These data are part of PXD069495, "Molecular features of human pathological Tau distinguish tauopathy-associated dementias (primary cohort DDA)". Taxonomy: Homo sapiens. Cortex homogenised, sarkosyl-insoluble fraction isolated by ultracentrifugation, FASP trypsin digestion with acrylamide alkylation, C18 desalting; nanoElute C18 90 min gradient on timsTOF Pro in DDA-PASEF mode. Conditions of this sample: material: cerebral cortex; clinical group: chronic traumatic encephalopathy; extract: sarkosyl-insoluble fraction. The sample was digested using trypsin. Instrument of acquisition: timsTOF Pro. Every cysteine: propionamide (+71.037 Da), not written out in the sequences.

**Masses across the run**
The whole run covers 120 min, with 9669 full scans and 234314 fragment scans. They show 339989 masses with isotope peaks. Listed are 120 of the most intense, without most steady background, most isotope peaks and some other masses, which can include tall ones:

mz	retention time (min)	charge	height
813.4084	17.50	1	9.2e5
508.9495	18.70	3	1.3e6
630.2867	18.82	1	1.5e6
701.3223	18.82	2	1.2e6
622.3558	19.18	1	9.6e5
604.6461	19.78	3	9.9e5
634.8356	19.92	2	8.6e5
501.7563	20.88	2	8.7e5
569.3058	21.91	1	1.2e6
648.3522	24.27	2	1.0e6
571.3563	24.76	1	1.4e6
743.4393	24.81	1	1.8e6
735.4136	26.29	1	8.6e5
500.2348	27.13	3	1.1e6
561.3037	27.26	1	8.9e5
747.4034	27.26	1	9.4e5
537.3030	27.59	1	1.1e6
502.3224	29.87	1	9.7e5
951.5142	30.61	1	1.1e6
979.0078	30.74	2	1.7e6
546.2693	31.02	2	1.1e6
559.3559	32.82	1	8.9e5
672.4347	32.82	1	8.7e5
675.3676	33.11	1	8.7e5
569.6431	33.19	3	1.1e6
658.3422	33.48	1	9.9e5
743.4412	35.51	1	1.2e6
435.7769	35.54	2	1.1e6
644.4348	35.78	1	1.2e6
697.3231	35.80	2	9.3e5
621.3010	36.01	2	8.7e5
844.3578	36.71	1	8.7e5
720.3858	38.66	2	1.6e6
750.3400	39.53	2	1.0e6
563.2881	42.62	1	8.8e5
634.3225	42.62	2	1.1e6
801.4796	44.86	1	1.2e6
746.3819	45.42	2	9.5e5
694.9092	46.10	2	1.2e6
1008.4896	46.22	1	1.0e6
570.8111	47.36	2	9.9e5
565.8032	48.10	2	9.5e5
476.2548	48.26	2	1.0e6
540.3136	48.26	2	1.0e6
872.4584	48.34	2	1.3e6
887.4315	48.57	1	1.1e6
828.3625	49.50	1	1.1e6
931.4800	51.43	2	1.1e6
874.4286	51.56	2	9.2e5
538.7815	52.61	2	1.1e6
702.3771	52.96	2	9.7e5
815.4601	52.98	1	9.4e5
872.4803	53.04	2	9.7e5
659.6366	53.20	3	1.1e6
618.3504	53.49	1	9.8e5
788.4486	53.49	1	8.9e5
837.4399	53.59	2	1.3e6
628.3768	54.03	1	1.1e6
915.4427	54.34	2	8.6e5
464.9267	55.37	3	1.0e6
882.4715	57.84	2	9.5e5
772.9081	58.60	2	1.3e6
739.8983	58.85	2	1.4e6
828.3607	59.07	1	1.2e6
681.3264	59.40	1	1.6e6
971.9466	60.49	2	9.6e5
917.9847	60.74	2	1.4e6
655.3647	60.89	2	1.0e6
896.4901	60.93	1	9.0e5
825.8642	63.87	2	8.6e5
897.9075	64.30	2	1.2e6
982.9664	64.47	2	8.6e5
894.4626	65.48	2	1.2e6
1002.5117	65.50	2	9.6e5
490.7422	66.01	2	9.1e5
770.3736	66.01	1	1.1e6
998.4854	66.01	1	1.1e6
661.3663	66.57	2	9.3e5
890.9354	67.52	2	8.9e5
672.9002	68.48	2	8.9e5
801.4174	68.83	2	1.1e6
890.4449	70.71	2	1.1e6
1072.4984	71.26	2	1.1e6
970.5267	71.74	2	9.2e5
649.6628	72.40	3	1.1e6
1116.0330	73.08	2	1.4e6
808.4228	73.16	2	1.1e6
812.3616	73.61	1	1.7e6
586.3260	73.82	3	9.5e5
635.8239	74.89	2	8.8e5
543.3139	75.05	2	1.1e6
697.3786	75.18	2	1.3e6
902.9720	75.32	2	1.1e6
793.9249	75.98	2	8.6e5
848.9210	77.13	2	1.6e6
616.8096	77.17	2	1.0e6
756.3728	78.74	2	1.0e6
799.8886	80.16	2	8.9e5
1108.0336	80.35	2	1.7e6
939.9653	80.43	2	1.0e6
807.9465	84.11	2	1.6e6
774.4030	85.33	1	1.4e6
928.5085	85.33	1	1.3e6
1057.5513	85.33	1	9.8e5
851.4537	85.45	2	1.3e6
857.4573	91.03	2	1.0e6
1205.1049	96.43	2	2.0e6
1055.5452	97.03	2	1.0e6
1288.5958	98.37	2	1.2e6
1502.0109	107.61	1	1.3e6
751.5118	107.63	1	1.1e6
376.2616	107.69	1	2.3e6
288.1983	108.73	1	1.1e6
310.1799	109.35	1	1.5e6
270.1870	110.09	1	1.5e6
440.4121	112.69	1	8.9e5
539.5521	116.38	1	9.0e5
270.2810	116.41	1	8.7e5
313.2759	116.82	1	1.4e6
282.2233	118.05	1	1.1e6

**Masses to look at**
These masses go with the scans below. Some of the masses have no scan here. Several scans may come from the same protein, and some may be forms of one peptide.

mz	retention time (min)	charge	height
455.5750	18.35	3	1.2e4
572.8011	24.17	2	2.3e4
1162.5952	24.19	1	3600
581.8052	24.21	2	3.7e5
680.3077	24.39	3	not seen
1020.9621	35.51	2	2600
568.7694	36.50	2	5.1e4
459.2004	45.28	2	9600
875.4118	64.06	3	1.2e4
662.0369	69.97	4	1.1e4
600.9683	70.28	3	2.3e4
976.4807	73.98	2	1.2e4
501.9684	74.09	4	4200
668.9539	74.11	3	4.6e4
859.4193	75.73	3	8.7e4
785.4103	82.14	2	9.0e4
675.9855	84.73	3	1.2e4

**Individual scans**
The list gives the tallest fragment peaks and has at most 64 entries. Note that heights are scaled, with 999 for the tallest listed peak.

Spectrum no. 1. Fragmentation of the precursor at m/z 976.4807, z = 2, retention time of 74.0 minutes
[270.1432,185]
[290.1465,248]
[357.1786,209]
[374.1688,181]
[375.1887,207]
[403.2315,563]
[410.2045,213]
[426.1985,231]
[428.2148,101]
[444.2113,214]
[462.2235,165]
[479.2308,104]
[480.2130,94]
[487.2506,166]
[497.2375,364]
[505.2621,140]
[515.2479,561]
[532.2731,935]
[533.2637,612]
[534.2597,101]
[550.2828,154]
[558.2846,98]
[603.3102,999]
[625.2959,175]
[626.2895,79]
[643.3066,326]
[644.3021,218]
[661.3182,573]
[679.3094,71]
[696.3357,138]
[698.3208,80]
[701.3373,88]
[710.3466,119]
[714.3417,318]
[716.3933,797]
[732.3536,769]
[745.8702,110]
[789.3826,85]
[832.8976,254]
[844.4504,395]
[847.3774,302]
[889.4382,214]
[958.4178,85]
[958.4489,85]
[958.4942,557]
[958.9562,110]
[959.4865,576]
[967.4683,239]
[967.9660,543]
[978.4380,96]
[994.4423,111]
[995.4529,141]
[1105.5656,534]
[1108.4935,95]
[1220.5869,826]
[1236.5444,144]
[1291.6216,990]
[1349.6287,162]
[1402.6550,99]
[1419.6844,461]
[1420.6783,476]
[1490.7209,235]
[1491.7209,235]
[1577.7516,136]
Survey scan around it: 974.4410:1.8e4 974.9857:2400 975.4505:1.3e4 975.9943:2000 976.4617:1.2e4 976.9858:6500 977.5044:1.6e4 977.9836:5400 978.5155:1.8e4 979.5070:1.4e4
Ions assigned: {"b3-H2O": 270.1432, "y2": 290.1465, "b4-H2O": 357.1786, "internal-SSAQ": 374.1688, "b4": 375.1887, "y3": 403.2315, "b5-H2O": 444.2113, "b5": 462.2235, "a6": 505.2621, "b6-H2O": 515.2479, "y4": 532.2731, "b6": 533.2637, "y5": 603.3102, "b7-H2O": 643.3066, "b7": 661.3182, "y12-H2O^2+": 701.3373, "y12^2+": 710.3466, "b8-H2O": 714.3417, "y6": 716.3933, "b8": 732.3536, "y13^2+": 745.8702, "y14^2+": 789.3826, "y15^2+": 832.8976, "y7": 844.4504, "b9": 847.3774, "y16^2+": 889.4382, "y8": 958.4942, "parent-H2O^2+": 967.4683, "parent-NH3^2+": 967.9660, "b10": 994.4423, "y9": 1105.5656, "b11": 1108.4935, "y10": 1220.5869, "b12": 1236.5444, "y11": 1291.6216, "b13": 1349.6287, "b14-H2O": 1402.6550, "y12": 1419.6844, "b14": 1420.6783, "y13": 1490.7209, "y13 isotope": 1491.7209, "y14": 1577.7516}
Best hit: SSLSSAQADFNQLAELDR
Confidence in the match: near certain, 99%
Runners-up: n/a
Protein: Spectrin alpha chain, non-erythrocytic 1 (SPTAN1, Q13813)

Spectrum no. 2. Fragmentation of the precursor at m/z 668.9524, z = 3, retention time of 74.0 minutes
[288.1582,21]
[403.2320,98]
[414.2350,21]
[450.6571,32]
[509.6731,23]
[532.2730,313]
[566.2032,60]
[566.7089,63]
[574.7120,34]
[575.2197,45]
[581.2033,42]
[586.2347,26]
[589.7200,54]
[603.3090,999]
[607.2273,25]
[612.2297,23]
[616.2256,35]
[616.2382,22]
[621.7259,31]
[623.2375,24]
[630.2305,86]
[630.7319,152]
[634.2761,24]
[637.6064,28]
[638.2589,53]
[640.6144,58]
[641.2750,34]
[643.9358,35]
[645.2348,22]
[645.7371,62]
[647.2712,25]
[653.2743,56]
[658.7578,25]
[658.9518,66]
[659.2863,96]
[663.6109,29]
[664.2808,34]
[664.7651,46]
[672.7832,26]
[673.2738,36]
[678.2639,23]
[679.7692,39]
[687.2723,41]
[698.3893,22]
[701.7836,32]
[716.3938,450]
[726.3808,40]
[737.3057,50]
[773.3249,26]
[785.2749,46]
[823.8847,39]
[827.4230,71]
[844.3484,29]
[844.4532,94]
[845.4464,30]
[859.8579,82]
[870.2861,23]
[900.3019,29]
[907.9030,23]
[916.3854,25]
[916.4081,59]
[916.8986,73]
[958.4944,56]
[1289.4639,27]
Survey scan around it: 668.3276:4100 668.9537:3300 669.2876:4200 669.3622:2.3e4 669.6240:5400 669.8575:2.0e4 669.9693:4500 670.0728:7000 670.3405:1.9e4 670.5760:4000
Relative to scan 1, this peptide measures about 52.89 Da heavier. Recurring here: that scan's y3, y4, y5, y6, y7 and y8.
Ions assigned: {"b3": 288.1582, "y3": 403.2320, "y4": 532.2730, "y5": 603.3090, "y11^2+": 672.7832, "y6-H2O": 698.3893, "y6": 716.3938, "y7-NH3": 827.4230, "y7": 844.4532, "b9": 900.3019, "y8": 958.4944, "b12": 1289.4639}
Best hit: SSLSSAQADFNQLAELDR with an iron(III) ion in place of three protons (+52.911 Da) (unlocalised)
Confidence in the match: very likely, 90%
Runners-up: n/a
Protein: Spectrin alpha chain, non-erythrocytic 1 (SPTAN1, Q13813)

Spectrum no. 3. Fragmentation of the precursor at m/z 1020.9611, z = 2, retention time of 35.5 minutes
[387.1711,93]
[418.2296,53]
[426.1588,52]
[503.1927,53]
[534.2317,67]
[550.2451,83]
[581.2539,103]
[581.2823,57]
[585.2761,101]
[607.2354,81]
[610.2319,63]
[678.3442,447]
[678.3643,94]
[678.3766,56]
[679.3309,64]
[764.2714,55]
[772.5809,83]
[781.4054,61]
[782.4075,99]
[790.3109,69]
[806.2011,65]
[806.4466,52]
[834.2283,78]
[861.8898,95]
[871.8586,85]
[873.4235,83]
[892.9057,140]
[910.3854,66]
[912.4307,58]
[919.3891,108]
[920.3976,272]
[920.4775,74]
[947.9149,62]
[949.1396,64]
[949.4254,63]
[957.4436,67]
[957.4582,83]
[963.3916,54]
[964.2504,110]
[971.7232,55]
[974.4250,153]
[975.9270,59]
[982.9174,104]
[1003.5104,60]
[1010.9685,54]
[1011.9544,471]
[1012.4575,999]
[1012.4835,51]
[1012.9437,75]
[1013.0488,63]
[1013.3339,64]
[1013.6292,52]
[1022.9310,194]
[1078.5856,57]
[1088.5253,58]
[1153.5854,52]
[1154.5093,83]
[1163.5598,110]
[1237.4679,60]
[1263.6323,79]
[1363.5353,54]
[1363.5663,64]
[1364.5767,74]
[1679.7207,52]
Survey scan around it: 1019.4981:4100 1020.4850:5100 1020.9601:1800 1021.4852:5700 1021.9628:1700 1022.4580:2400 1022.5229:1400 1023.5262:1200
Ions assigned: {"y4": 418.2296, "b4-H2O": 426.1588, "y5": 581.2823, "b5": 607.2354, "y6": 678.3442, "y7": 806.4466, "b14^2+": 861.8898, "b15-H2O^2+": 910.3854, "b15^2+": 919.3891, "b16^2+": 947.9149, "parent-H2O^2+": 1011.9544, "parent-NH3^2+": 1012.4575, "b11": 1363.5663, "b11 isotope": 1364.5767}
Best hit: EQADYCVSHMKPYVDGK
Confidence in the match: near certain, 99%
Runners-up: n/a
Protein: Spectrin alpha chain, non-erythrocytic 1 (SPTAN1, Q13813)

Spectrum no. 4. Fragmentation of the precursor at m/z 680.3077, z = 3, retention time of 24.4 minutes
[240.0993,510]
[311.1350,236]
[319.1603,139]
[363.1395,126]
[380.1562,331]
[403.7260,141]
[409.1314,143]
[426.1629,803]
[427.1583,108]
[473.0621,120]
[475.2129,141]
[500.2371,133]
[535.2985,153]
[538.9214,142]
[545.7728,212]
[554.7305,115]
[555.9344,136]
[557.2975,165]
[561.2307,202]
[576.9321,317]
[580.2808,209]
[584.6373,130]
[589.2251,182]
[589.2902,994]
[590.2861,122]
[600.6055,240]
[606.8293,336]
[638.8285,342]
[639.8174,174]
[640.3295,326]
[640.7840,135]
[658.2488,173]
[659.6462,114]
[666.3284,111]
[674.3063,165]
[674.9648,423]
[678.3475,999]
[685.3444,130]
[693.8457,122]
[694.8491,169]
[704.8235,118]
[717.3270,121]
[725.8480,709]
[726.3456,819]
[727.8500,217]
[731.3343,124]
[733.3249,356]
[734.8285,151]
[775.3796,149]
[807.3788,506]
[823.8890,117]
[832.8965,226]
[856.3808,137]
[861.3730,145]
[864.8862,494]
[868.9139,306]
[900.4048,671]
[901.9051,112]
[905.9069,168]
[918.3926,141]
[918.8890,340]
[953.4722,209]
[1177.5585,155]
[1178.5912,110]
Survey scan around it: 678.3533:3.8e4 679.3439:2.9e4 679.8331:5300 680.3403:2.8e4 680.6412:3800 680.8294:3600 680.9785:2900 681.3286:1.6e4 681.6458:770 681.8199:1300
Ions assigned: {"b2": 240.0993, "b3": 311.1350, "y3": 319.1603, "y7^2+": 403.7260, "b4-NH3": 409.1314, "b4": 426.1629, "y9^2+": 545.7728, "a5": 561.2307, "y14^3+": 576.9321, "y10-H2O^2+": 580.2808, "b5": 589.2251, "y10^2+": 589.2902, "y15^3+": 600.6055, "y11^2+": 638.8285, "parent-H2O^3+": 674.3063, "y6": 678.3475, "y12-CH4SO^2+": 693.8457, "y12-NH3^2+": 717.3270, "y12^2+": 725.8480, "y12^2+ isotope": 726.3456, "y13-CH4SO^2+": 775.3796, "y13^2+": 807.3788, "y14-CH4SO^2+": 832.8965, "y14-NH3^2+": 856.3808, "y14^2+": 864.8862, "y15^2+": 900.4048, "b15^2+": 918.3926, "y8": 953.4722, "y10": 1177.5585}
Best hit: (pyro)-EQADYCVSHM(ox)KPYVDGK
Confidence in the match: likely, 75%
Runners-up: n/a
Protein: Spectrin alpha chain, non-erythrocytic 1 (SPTAN1, Q13813), if the peptide is right

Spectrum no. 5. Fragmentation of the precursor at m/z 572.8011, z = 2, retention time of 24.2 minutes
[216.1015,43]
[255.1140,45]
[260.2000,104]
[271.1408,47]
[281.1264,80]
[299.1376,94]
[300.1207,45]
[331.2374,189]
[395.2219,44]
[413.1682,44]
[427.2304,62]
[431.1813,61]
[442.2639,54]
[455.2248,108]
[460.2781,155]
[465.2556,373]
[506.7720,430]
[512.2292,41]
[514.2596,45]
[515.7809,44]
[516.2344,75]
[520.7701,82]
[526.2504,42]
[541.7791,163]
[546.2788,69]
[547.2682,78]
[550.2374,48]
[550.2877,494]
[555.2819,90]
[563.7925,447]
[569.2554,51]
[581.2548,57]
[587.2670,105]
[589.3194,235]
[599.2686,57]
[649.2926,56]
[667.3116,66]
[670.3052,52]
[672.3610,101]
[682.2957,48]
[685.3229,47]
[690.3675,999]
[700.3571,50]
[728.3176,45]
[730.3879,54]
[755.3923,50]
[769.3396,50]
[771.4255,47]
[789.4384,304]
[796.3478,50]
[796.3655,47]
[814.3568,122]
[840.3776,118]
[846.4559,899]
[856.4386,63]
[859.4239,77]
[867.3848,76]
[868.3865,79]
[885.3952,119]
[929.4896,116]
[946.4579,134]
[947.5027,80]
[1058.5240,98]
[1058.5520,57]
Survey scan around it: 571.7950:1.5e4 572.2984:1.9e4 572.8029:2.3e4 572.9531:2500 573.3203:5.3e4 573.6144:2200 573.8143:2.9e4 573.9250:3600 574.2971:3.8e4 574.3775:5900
Ions assigned: {"b2": 216.1015, "y2": 260.2000, "a3": 271.1408, "b3-H2O": 281.1264, "b3": 299.1376, "y3": 331.2374, "y7^2+": 395.2219, "a5": 427.2304, "internal-TEEA": 431.1813, "y4-H2O": 442.2639, "b5": 455.2248, "y4": 460.2781, "y9^2+": 465.2556, "y10-H2O^2+": 506.7720, "y10^2+": 515.7809, "parent-H2O^2+": 563.7925, "y5": 589.3194, "b7-H2O": 667.3116, "y6-H2O": 672.3610, "b7": 685.3229, "y6": 690.3675, "y7-H2O": 771.4255, "y7": 789.4384, "b8-H2O": 796.3478, "b8": 814.3568, "y8": 846.4559, "b9-H2O": 867.3848, "b9-H2O isotope": 868.3865, "b9": 885.3952, "y9": 929.4896}
Best hit: NTT(-h2o)GVTEEALK
Confidence in the match: toss-up, 50%
Runners-up: NT(-h2o)TGVTEEALK (long shot, 35%)
These differ only in where the modification sits.
Protein: Spectrin alpha chain, non-erythrocytic 1 (SPTAN1, Q13813)

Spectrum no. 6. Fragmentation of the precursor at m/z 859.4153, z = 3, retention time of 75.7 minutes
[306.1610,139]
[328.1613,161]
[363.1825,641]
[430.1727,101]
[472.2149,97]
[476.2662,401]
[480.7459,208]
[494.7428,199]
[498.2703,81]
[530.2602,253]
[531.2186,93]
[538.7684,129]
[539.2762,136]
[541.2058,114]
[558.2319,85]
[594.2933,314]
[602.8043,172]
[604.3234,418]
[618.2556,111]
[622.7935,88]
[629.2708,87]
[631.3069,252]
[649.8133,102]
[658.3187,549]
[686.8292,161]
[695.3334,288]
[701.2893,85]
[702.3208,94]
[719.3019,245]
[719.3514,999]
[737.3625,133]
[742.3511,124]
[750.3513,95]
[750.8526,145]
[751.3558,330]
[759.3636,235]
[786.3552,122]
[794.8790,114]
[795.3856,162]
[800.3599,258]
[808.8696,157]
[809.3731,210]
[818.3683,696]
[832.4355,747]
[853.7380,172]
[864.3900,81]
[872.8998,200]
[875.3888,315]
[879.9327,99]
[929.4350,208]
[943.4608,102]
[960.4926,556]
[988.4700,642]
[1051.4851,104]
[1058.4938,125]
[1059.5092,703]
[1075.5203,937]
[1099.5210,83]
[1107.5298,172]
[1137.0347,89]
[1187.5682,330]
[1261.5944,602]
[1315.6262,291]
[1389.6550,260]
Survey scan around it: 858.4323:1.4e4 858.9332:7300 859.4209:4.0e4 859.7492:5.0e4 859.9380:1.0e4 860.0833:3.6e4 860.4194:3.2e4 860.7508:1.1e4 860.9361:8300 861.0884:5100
Ions assigned: {"y2": 306.1610, "internal-AQQ": 328.1613, "y3": 363.1825, "internal-QWD": 430.1727, "y4": 476.2662, "y8^2+": 480.7459, "b9^2+": 494.7428, "b10^2+": 530.2602, "b4": 531.2186, "internal-QQWD": 558.2319, "b11^2+": 594.2933, "y5": 604.3234, "b5": 618.2556, "y10-NH3^2+": 622.7935, "y10^2+": 631.3069, "b12-NH3^2+": 649.8133, "b12^2+": 658.3187, "y11^2+": 695.3334, "b6-H2O": 701.2893, "y6-NH3": 702.3208, "b6": 719.3019, "y6": 719.3514, "b13-H2O^2+": 742.3511, "y12-H2O^2+": 750.3513, "y12-NH3^2+": 750.8526, "b13^2+": 751.3558, "y12^2+": 759.3636, "y13^2+": 794.8790, "y13^2+ isotope": 795.3856, "b7-H2O": 800.3599, "b14^2+": 808.8696, "b14^2+ isotope": 809.3731, "b7": 818.3683, "y7": 832.4355, "parent-NH3^3+": 853.7380, "b15-NH3^2+": 864.3900, "b15^2+": 872.8998, "b8": 875.3888, "y15^2+": 879.9327, "b16^2+": 929.4350, "y8-NH3": 943.4608, "y8": 960.4926, "b9": 988.4700, "y9-NH3": 1058.4938, "b10": 1059.5092, "y9": 1075.5203, "b19^2+": 1107.5298, "b11": 1187.5682, "y10": 1261.5944, "b12": 1315.6262, "y11": 1389.6550}
Best hit: YTEHSTVGLAQQWDQLDQLGMR
Confidence in the match: near certain, 99%
Runners-up: n/a
Protein: Spectrin alpha chain, non-erythrocytic 1 (SPTAN1, Q13813)

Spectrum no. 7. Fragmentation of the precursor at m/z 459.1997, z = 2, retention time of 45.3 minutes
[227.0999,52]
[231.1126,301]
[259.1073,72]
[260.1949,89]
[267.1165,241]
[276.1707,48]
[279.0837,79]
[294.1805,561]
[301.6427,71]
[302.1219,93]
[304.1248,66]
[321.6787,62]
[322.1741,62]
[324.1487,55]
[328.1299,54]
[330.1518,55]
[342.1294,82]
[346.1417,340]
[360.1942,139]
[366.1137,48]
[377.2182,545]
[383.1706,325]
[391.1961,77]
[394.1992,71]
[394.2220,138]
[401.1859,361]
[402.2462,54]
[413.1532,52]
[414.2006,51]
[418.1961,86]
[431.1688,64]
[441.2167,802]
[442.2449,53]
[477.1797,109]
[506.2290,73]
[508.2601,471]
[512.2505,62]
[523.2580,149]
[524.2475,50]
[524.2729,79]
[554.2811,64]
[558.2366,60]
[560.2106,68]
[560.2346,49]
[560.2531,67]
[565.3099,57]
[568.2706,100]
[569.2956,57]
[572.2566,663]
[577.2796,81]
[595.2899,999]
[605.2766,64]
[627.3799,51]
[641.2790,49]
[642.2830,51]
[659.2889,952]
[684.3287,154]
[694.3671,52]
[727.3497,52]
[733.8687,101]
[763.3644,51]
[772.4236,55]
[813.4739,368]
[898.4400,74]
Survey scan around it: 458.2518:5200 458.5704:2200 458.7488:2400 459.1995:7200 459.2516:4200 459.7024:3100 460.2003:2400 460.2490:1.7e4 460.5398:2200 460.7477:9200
Ions assigned: {"a2": 231.1126, "b2": 259.1073, "y2-H2O": 276.1707, "y2": 294.1805, "b3-H2O": 328.1299, "y5^2+": 330.1518, "b3": 346.1417, "internal-SMM(ox)": 366.1137, "y3-CH4SO": 377.2182, "y3": 441.2167, "b4": 477.1797, "y4-CH4SO": 508.2601, "y4": 572.2566, "y5-CH4SO": 595.2899, "y5-H2O": 641.2790, "y5": 659.2889}
Best hit: (pyro)-EFSMM(ox)FK
Confidence in the match: toss-up, 45%
Runners-up: n/a
Protein: Spectrin alpha chain, non-erythrocytic 1 (SPTAN1, Q13813), if the peptide is right

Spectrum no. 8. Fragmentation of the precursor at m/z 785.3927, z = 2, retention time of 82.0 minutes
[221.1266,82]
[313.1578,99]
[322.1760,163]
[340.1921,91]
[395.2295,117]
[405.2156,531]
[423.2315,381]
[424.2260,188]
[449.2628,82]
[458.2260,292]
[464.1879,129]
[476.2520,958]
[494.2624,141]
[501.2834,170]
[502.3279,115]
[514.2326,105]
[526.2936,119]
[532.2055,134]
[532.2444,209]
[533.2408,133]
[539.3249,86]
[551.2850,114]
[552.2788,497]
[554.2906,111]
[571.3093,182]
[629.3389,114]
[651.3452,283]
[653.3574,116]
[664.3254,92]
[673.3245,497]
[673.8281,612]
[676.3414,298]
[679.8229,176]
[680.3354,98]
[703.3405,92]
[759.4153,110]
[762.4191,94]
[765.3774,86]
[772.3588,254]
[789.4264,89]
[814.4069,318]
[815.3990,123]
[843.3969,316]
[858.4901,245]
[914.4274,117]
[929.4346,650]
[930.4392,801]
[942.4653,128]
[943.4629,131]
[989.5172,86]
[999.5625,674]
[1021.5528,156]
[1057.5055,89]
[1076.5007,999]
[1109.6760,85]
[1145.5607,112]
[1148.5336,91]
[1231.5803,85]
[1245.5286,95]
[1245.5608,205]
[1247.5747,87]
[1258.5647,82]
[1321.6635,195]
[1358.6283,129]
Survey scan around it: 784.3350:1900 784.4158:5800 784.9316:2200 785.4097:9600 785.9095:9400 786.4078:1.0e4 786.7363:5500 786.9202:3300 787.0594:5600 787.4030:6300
Ions assigned: {"b3": 322.1760, "a4": 395.2295, "b4-H2O": 405.2156, "b4": 423.2315, "b5-H2O": 476.2520, "b5": 494.2624, "y4": 552.2788, "y5": 651.3452, "y11-H2O^2+": 664.3254, "y11^2+": 673.3245, "y11^2+ isotope": 673.8281, "y6": 814.4069, "y7": 929.4346, "y8": 1076.5007, "y10-NH3": 1231.5803}
Best hit: (pyro)-ELPTAFDYVEFTR
Confidence in the match: likely, 75%
Runners-up: n/a
Protein: Spectrin alpha chain, non-erythrocytic 1 (SPTAN1, Q13813), if the peptide is right

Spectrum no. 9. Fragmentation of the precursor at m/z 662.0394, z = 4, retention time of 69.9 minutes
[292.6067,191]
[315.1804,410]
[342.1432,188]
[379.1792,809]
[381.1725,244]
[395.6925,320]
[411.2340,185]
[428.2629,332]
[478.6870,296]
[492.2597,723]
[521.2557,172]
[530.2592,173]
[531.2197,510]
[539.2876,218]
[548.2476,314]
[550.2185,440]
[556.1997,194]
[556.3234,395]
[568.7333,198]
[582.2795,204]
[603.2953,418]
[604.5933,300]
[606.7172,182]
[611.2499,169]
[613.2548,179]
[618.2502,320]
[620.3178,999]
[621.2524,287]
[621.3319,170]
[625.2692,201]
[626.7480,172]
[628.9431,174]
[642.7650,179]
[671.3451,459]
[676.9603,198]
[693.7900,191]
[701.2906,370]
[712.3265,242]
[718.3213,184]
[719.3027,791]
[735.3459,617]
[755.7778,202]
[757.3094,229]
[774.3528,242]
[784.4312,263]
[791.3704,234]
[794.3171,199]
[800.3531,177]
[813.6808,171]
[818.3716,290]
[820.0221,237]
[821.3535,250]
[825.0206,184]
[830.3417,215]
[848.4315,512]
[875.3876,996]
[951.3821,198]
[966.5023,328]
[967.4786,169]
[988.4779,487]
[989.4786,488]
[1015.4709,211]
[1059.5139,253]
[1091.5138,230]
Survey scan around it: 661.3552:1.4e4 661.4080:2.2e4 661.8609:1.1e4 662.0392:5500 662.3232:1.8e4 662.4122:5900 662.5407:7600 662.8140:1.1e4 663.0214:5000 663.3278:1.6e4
Against scan 6, the neutral mass is about 68.90 Da heavier. The peaks in common include scan 6's b4, b5, b6, b7, b8, b9, b10 and b10^2+.
Ions assigned: {"y3-CH4SO": 315.1804, "y3": 379.1792, "y4-CH4SO": 428.2629, "y4": 492.2597, "b10-H2O^2+": 521.2557, "b10^2+": 530.2592, "b4": 531.2197, "y5-CH4SO": 556.3234, "y5-NH3": 603.2953, "b5": 618.2502, "y5": 620.3178, "y6-CH4SO": 671.3451, "b6-H2O": 701.2906, "y6-NH3": 718.3213, "b6": 719.3027, "y6": 735.3459, "y7-CH4SO": 784.4312, "b7-H2O": 800.3531, "b7": 818.3716, "y7": 848.4315, "b8": 875.3876, "b9": 988.4779, "b9 isotope": 989.4786, "b10": 1059.5139}
Best hit: YTEHSTVGLAQQWDQLDQLGM(ox)R and an iron(III) ion in place of three protons (+52.911 Da), position not fixed by the fragments
Confidence in the match: very likely, 90%
Runners-up: n/a
Protein: Spectrin alpha chain, non-erythrocytic 1 (SPTAN1, Q13813)

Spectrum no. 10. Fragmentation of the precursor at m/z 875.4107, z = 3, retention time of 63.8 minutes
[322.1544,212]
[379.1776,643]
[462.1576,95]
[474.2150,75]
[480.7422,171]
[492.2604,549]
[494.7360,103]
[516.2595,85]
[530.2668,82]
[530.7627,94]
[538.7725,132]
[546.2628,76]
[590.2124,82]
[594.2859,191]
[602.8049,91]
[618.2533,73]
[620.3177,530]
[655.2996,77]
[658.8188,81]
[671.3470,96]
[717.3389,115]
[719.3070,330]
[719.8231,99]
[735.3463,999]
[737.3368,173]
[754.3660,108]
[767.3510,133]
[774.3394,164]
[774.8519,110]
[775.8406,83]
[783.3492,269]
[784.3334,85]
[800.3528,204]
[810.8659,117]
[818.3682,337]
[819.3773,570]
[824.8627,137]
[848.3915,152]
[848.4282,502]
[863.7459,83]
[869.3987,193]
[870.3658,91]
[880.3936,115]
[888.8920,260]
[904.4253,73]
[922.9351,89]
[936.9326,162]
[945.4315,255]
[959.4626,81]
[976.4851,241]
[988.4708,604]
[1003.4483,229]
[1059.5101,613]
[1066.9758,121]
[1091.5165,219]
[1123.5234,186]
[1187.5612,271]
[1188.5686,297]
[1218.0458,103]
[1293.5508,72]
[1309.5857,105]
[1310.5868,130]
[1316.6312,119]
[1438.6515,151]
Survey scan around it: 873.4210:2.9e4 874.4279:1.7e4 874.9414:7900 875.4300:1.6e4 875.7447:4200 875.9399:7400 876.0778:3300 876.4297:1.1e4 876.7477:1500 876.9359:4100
Compared with scan 9, this peptide measures about 20.92 Da lighter. The peaks in common include that scan's b9, b10, b10^2+, y3, y4, y5, y6 and y7.
Ions assigned: {"y2": 322.1544, "y3": 379.1776, "y4": 492.2604, "b9^2+": 494.7360, "b10^2+": 530.2668, "y9^2+": 546.2628, "b11^2+": 594.2859, "b5": 618.2533, "y5": 620.3177, "y10^2+": 655.2996, "y6-CH4SO": 671.3470, "y6-H2O": 717.3389, "b6": 719.3070, "y6": 735.3463, "b13^2+": 767.3510, "y12-H2O^2+": 774.3394, "y12-NH3^2+": 774.8519, "y12^2+": 783.3492, "b7-H2O": 800.3528, "b7": 818.3682, "b14^2+": 824.8627, "y7": 848.4282, "parent-H2O^3+": 869.3987, "b15-NH3^2+": 880.3936, "b15^2+": 888.8920, "b16-NH3^2+": 936.9326, "b16^2+": 945.4315, "y8-NH3": 959.4626, "y8": 976.4851, "b9": 988.4708, "b10": 1059.5101, "b18^2+": 1066.9758, "y9": 1091.5165, "b19^2+": 1123.5234, "b11": 1187.5612, "b11 isotope": 1188.5686, "y10": 1309.5857, "y10 isotope": 1310.5868}
Best hit: YTEHSTVGLAQQW(diox)DQLDQLGM(ox)R
Confidence in the match: very likely, 90%
Runners-up: n/a
Protein: Spectrin alpha chain, non-erythrocytic 1 (SPTAN1, Q13813)

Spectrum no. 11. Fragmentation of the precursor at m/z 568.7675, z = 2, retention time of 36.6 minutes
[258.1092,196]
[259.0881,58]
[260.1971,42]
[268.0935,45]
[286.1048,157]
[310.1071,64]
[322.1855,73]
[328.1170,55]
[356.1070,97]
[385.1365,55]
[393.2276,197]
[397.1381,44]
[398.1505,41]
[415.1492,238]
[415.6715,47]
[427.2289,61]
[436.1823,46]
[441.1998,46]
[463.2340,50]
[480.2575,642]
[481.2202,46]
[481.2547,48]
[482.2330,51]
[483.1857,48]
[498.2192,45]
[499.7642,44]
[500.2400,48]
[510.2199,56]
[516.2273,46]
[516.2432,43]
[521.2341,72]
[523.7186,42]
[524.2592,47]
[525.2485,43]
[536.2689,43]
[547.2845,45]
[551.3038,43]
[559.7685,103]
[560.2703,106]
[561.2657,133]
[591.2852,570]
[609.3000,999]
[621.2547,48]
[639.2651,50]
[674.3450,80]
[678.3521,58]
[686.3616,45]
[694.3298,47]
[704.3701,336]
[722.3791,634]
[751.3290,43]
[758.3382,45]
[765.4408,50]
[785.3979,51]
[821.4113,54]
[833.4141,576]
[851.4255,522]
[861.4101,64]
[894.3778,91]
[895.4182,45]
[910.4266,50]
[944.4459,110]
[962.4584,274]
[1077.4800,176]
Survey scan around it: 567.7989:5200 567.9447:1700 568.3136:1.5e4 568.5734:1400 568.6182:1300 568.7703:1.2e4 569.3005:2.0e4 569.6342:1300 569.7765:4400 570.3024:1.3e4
Ions assigned: {"a3": 258.1092, "b3-H2O": 268.0935, "b3": 286.1048, "y2": 322.1855, "internal-SE(-h2o)E": 328.1170, "y3": 393.2276, "b4-H2O": 397.1381, "b4": 415.1492, "internal-SE(-h2o)EI": 441.1998, "y4-NH3": 463.2340, "y4": 480.2575, "b5-H2O": 510.2199, "y9-H2O^2+": 516.2432, "y9^2+": 525.2485, "parent-H2O^2+": 559.7685, "parent-H2O^2+ isotope": 560.2703, "y5-H2O": 591.2852, "y5": 609.3000, "b6-H2O": 639.2651, "y6-H2O": 704.3701, "y6": 722.3791, "y7-H2O": 833.4141, "y7": 851.4255, "y8-H2O": 944.4459, "y8": 962.4584}
Best hit: SSE(-h2o)EIESAFR
Confidence in the match: likely, 80%
Runners-up: n/a
Protein: Spectrin alpha chain, non-erythrocytic 1 (SPTAN1, Q13813), if the peptide is right

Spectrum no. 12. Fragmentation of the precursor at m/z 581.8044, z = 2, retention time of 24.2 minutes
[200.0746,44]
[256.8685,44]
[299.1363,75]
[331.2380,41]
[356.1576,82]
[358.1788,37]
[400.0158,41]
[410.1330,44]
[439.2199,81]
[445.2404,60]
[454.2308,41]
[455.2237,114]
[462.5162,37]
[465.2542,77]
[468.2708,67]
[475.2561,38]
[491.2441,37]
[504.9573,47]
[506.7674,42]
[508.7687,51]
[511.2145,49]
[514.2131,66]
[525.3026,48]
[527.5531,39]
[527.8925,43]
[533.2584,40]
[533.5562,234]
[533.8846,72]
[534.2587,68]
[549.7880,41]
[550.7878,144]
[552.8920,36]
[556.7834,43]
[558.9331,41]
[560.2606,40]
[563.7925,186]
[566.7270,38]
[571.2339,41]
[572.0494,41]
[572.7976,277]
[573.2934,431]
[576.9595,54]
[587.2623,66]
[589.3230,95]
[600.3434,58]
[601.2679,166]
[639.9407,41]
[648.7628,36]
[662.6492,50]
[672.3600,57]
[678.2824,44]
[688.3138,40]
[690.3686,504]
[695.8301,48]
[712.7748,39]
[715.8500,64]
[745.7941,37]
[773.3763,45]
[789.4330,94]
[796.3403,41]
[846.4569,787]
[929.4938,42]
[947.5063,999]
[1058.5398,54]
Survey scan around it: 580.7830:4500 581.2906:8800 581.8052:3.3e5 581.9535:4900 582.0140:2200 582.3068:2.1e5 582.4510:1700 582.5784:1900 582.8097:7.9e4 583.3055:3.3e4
Ions assigned: {"b3-H2O": 299.1363, "y3": 331.2380, "b4-H2O": 356.1576, "b5-H2O": 455.2237, "y9-H2O^2+": 465.2542, "parent-H2O^2+": 572.7976, "parent-NH3^2+": 573.2934, "y5": 589.3230, "y6-H2O": 672.3600, "y6": 690.3686, "y7": 789.4330, "y8": 846.4569, "y9-H2O": 929.4938, "y9": 947.5063}
Best hit: NTTGVTEEALK
Confidence in the match: near certain, 99%
Runners-up: n/a
Protein: Spectrin alpha chain, non-erythrocytic 1 (SPTAN1, Q13813)

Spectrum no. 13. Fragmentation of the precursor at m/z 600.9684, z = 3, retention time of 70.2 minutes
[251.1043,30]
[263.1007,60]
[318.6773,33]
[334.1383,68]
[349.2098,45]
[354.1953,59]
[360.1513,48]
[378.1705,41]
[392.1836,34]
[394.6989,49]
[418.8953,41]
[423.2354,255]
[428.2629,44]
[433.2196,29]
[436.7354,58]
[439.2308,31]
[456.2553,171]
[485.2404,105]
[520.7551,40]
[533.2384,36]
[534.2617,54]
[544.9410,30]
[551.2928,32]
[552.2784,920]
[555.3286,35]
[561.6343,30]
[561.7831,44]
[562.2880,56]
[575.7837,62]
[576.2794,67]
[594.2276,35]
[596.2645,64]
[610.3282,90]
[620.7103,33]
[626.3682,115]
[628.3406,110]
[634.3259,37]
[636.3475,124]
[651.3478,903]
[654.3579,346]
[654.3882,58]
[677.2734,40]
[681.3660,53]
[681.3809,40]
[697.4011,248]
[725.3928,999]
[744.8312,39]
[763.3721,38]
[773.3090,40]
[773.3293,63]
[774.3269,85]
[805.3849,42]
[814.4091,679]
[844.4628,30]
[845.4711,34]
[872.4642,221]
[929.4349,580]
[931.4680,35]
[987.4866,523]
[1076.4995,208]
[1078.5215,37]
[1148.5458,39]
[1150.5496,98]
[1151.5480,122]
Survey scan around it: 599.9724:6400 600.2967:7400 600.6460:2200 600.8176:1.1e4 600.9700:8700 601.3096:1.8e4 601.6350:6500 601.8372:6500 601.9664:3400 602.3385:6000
Ions assigned: {"internal-FD": 263.1007, "b6-H2O^2+": 318.6773, "internal-AFD": 334.1383, "b7-H2O^2+": 354.1953, "internal-YVE": 392.1836, "y3": 423.2354, "a4": 428.2629, "b8^2+": 436.7354, "b4-NH3": 439.2308, "b4": 456.2553, "b9-H2O^2+": 485.2404, "y4-H2O": 534.2617, "y4": 552.2784, "b10^2+": 575.7837, "y5-NH3": 634.3259, "b6-H2O": 636.3475, "y5": 651.3478, "b6": 654.3579, "a7": 697.4011, "b7": 725.3928, "b13^2+": 763.3721, "b14-NH3^2+": 805.3849, "y6": 814.4091, "a8": 844.4628, "b8": 872.4642, "y7": 929.4349, "b9": 987.4866, "y8": 1076.4995, "b10": 1150.5496, "b10 isotope": 1151.5480}
Best hit: GRELPTAFDYVEFTR
Confidence in the match: near certain, 99%
Runners-up: n/a
Protein: Spectrin alpha chain, non-erythrocytic 1 (SPTAN1, Q13813)

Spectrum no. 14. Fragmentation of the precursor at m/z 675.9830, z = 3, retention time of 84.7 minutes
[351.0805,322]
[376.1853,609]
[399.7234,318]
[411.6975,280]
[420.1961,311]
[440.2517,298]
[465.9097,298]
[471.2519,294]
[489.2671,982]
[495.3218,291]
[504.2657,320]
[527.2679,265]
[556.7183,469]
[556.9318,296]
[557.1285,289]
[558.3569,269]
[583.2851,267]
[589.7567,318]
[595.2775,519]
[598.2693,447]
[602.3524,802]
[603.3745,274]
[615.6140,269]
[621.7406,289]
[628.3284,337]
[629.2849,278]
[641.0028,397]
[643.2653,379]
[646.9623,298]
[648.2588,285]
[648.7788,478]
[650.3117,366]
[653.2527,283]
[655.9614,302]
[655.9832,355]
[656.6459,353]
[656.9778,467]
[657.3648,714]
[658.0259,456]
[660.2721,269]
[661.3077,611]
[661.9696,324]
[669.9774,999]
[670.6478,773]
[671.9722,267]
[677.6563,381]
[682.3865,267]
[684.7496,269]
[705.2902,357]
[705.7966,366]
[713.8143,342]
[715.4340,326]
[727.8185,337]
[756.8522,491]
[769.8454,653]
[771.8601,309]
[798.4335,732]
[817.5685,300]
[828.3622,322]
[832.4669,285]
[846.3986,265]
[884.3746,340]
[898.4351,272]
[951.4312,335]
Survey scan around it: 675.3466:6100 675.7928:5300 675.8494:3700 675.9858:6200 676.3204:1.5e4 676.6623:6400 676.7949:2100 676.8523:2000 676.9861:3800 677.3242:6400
Ions assigned: {"y3": 376.1853, "b8^2+": 399.7234, "y4-H2O": 471.2519, "y4": 489.2671, "y5": 602.3524, "parent-H2O^3+": 669.9774, "y13-NH3^2+": 705.7966, "y6": 715.4340, "b8": 798.4335, "y15^2+": 828.3622, "y16-NH3^2+": 884.3746}
Best hit: KIEDLGAAMEEALILDNK and an iron(III) ion in place of three protons (+52.911 Da), position not fixed by the fragments
Confidence in the match: toss-up, 40%
Runners-up: n/a
Protein: Spectrin alpha chain, non-erythrocytic 1 (SPTAN1, Q13813), if the peptide is right

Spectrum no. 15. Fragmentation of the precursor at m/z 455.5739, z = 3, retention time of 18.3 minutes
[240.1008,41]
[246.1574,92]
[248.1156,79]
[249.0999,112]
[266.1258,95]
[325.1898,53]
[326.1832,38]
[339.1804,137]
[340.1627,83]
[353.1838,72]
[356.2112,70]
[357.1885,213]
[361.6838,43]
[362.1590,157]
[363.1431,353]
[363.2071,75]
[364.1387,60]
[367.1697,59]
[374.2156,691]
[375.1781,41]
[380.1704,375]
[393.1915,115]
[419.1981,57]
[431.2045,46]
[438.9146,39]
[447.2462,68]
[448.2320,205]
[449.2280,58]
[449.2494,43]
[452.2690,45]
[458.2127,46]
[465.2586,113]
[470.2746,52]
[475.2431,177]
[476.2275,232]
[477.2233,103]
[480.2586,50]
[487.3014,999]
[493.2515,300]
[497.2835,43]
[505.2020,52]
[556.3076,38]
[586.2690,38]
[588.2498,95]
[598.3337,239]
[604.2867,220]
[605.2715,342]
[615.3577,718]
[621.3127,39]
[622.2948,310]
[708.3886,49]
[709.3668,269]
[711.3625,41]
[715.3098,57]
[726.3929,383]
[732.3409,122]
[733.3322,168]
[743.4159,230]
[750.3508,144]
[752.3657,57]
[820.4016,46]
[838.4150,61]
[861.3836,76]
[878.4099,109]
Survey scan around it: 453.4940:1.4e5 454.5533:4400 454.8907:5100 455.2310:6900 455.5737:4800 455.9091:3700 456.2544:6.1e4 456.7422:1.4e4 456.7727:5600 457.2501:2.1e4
Ions assigned: {"y2": 246.1574, "b2-H2O": 248.1156, "b2-NH3": 249.0999, "b2": 266.1258, "y3-NH3": 357.1885, "b3-H2O": 362.1590, "b3-NH3": 363.1431, "b6-NH3^2+": 367.1697, "y3": 374.2156, "b3": 380.1704, "b7-NH3^2+": 431.2045, "a4": 465.2586, "y4-NH3": 470.2746, "b4-H2O": 475.2431, "b4-NH3": 476.2275, "y4": 487.3014, "b4": 493.2515, "y5-NH3": 598.3337, "b5-H2O": 604.2867, "b5-NH3": 605.2715, "y5": 615.3577, "b5": 622.2948, "y6-NH3": 726.3929, "b6-H2O": 732.3409, "b6-NH3": 733.3322, "y6": 743.4159, "b6": 750.3508, "b7-NH3": 861.3836, "b7": 878.4099}
Best hit: QHNLEQQIQAR
Confidence in the match: near certain, 99%
Runners-up: n/a
Protein: Spectrin alpha chain, non-erythrocytic 1 (SPTAN1, Q13813)

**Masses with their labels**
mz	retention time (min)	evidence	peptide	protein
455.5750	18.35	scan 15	QHNLEQQIQAR	SPTAN1
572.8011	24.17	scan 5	NTT(-h2o)GVTEEALK (site uncertain)	SPTAN1
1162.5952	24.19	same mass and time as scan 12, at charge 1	NTTGVTEEALK	SPTAN1
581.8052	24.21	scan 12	NTTGVTEEALK	SPTAN1
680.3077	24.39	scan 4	(pyro)-EQADYCVSHM(ox)KPYVDGK (uncertain)	SPTAN1, if the peptide is right
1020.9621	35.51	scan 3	EQADYCVSHMKPYVDGK	SPTAN1
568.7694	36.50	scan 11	SSE(-h2o)EIESAFR (uncertain)	SPTAN1, if the peptide is right
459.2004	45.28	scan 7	(pyro)-EFSMM(ox)FK (only a guess)	SPTAN1, if the peptide is right
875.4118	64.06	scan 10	YTEHSTVGLAQQW(diox)DQLDQLGM(ox)R	SPTAN1
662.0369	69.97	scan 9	YTEHSTVGLAQQWDQLDQLGM(ox)R + an iron(III) ion in place of three protons (+52.911 Da) (site open)	SPTAN1
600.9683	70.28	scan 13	GRELPTAFDYVEFTR	SPTAN1
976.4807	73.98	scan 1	SSLSSAQADFNQLAELDR	SPTAN1
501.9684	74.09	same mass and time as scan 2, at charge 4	SSLSSAQADFNQLAELDR with an iron(III) ion in place of three protons (+52.911 Da) (unlocalised)	SPTAN1
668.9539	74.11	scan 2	SSLSSAQADFNQLAELDR with an iron(III) ion in place of three protons (+52.911 Da) (unlocalised)	SPTAN1
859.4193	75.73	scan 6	YTEHSTVGLAQQWDQLDQLGMR	SPTAN1
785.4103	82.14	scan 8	(pyro)-ELPTAFDYVEFTR (uncertain)	SPTAN1, if the peptide is right
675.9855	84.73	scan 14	KIEDLGAAMEEALILDNK with an iron(III) ion in place of three protons (+52.911 Da); the site is not settled (only a guess)	SPTAN1, if the peptide is right

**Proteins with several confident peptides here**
- Scans 1, 2, 3, 5, 6, 9, 10, 12, 13 and 15: 6 peptides of Spectrin alpha chain, non-erythrocytic 1 (SPTAN1, Q13813). These scans cover residues 2138-2155, 2282-2303, 2305-2326 and 2436-2467 of its 2472 residues. Scans 4, 7, 8, 11 and 14 may belong here too.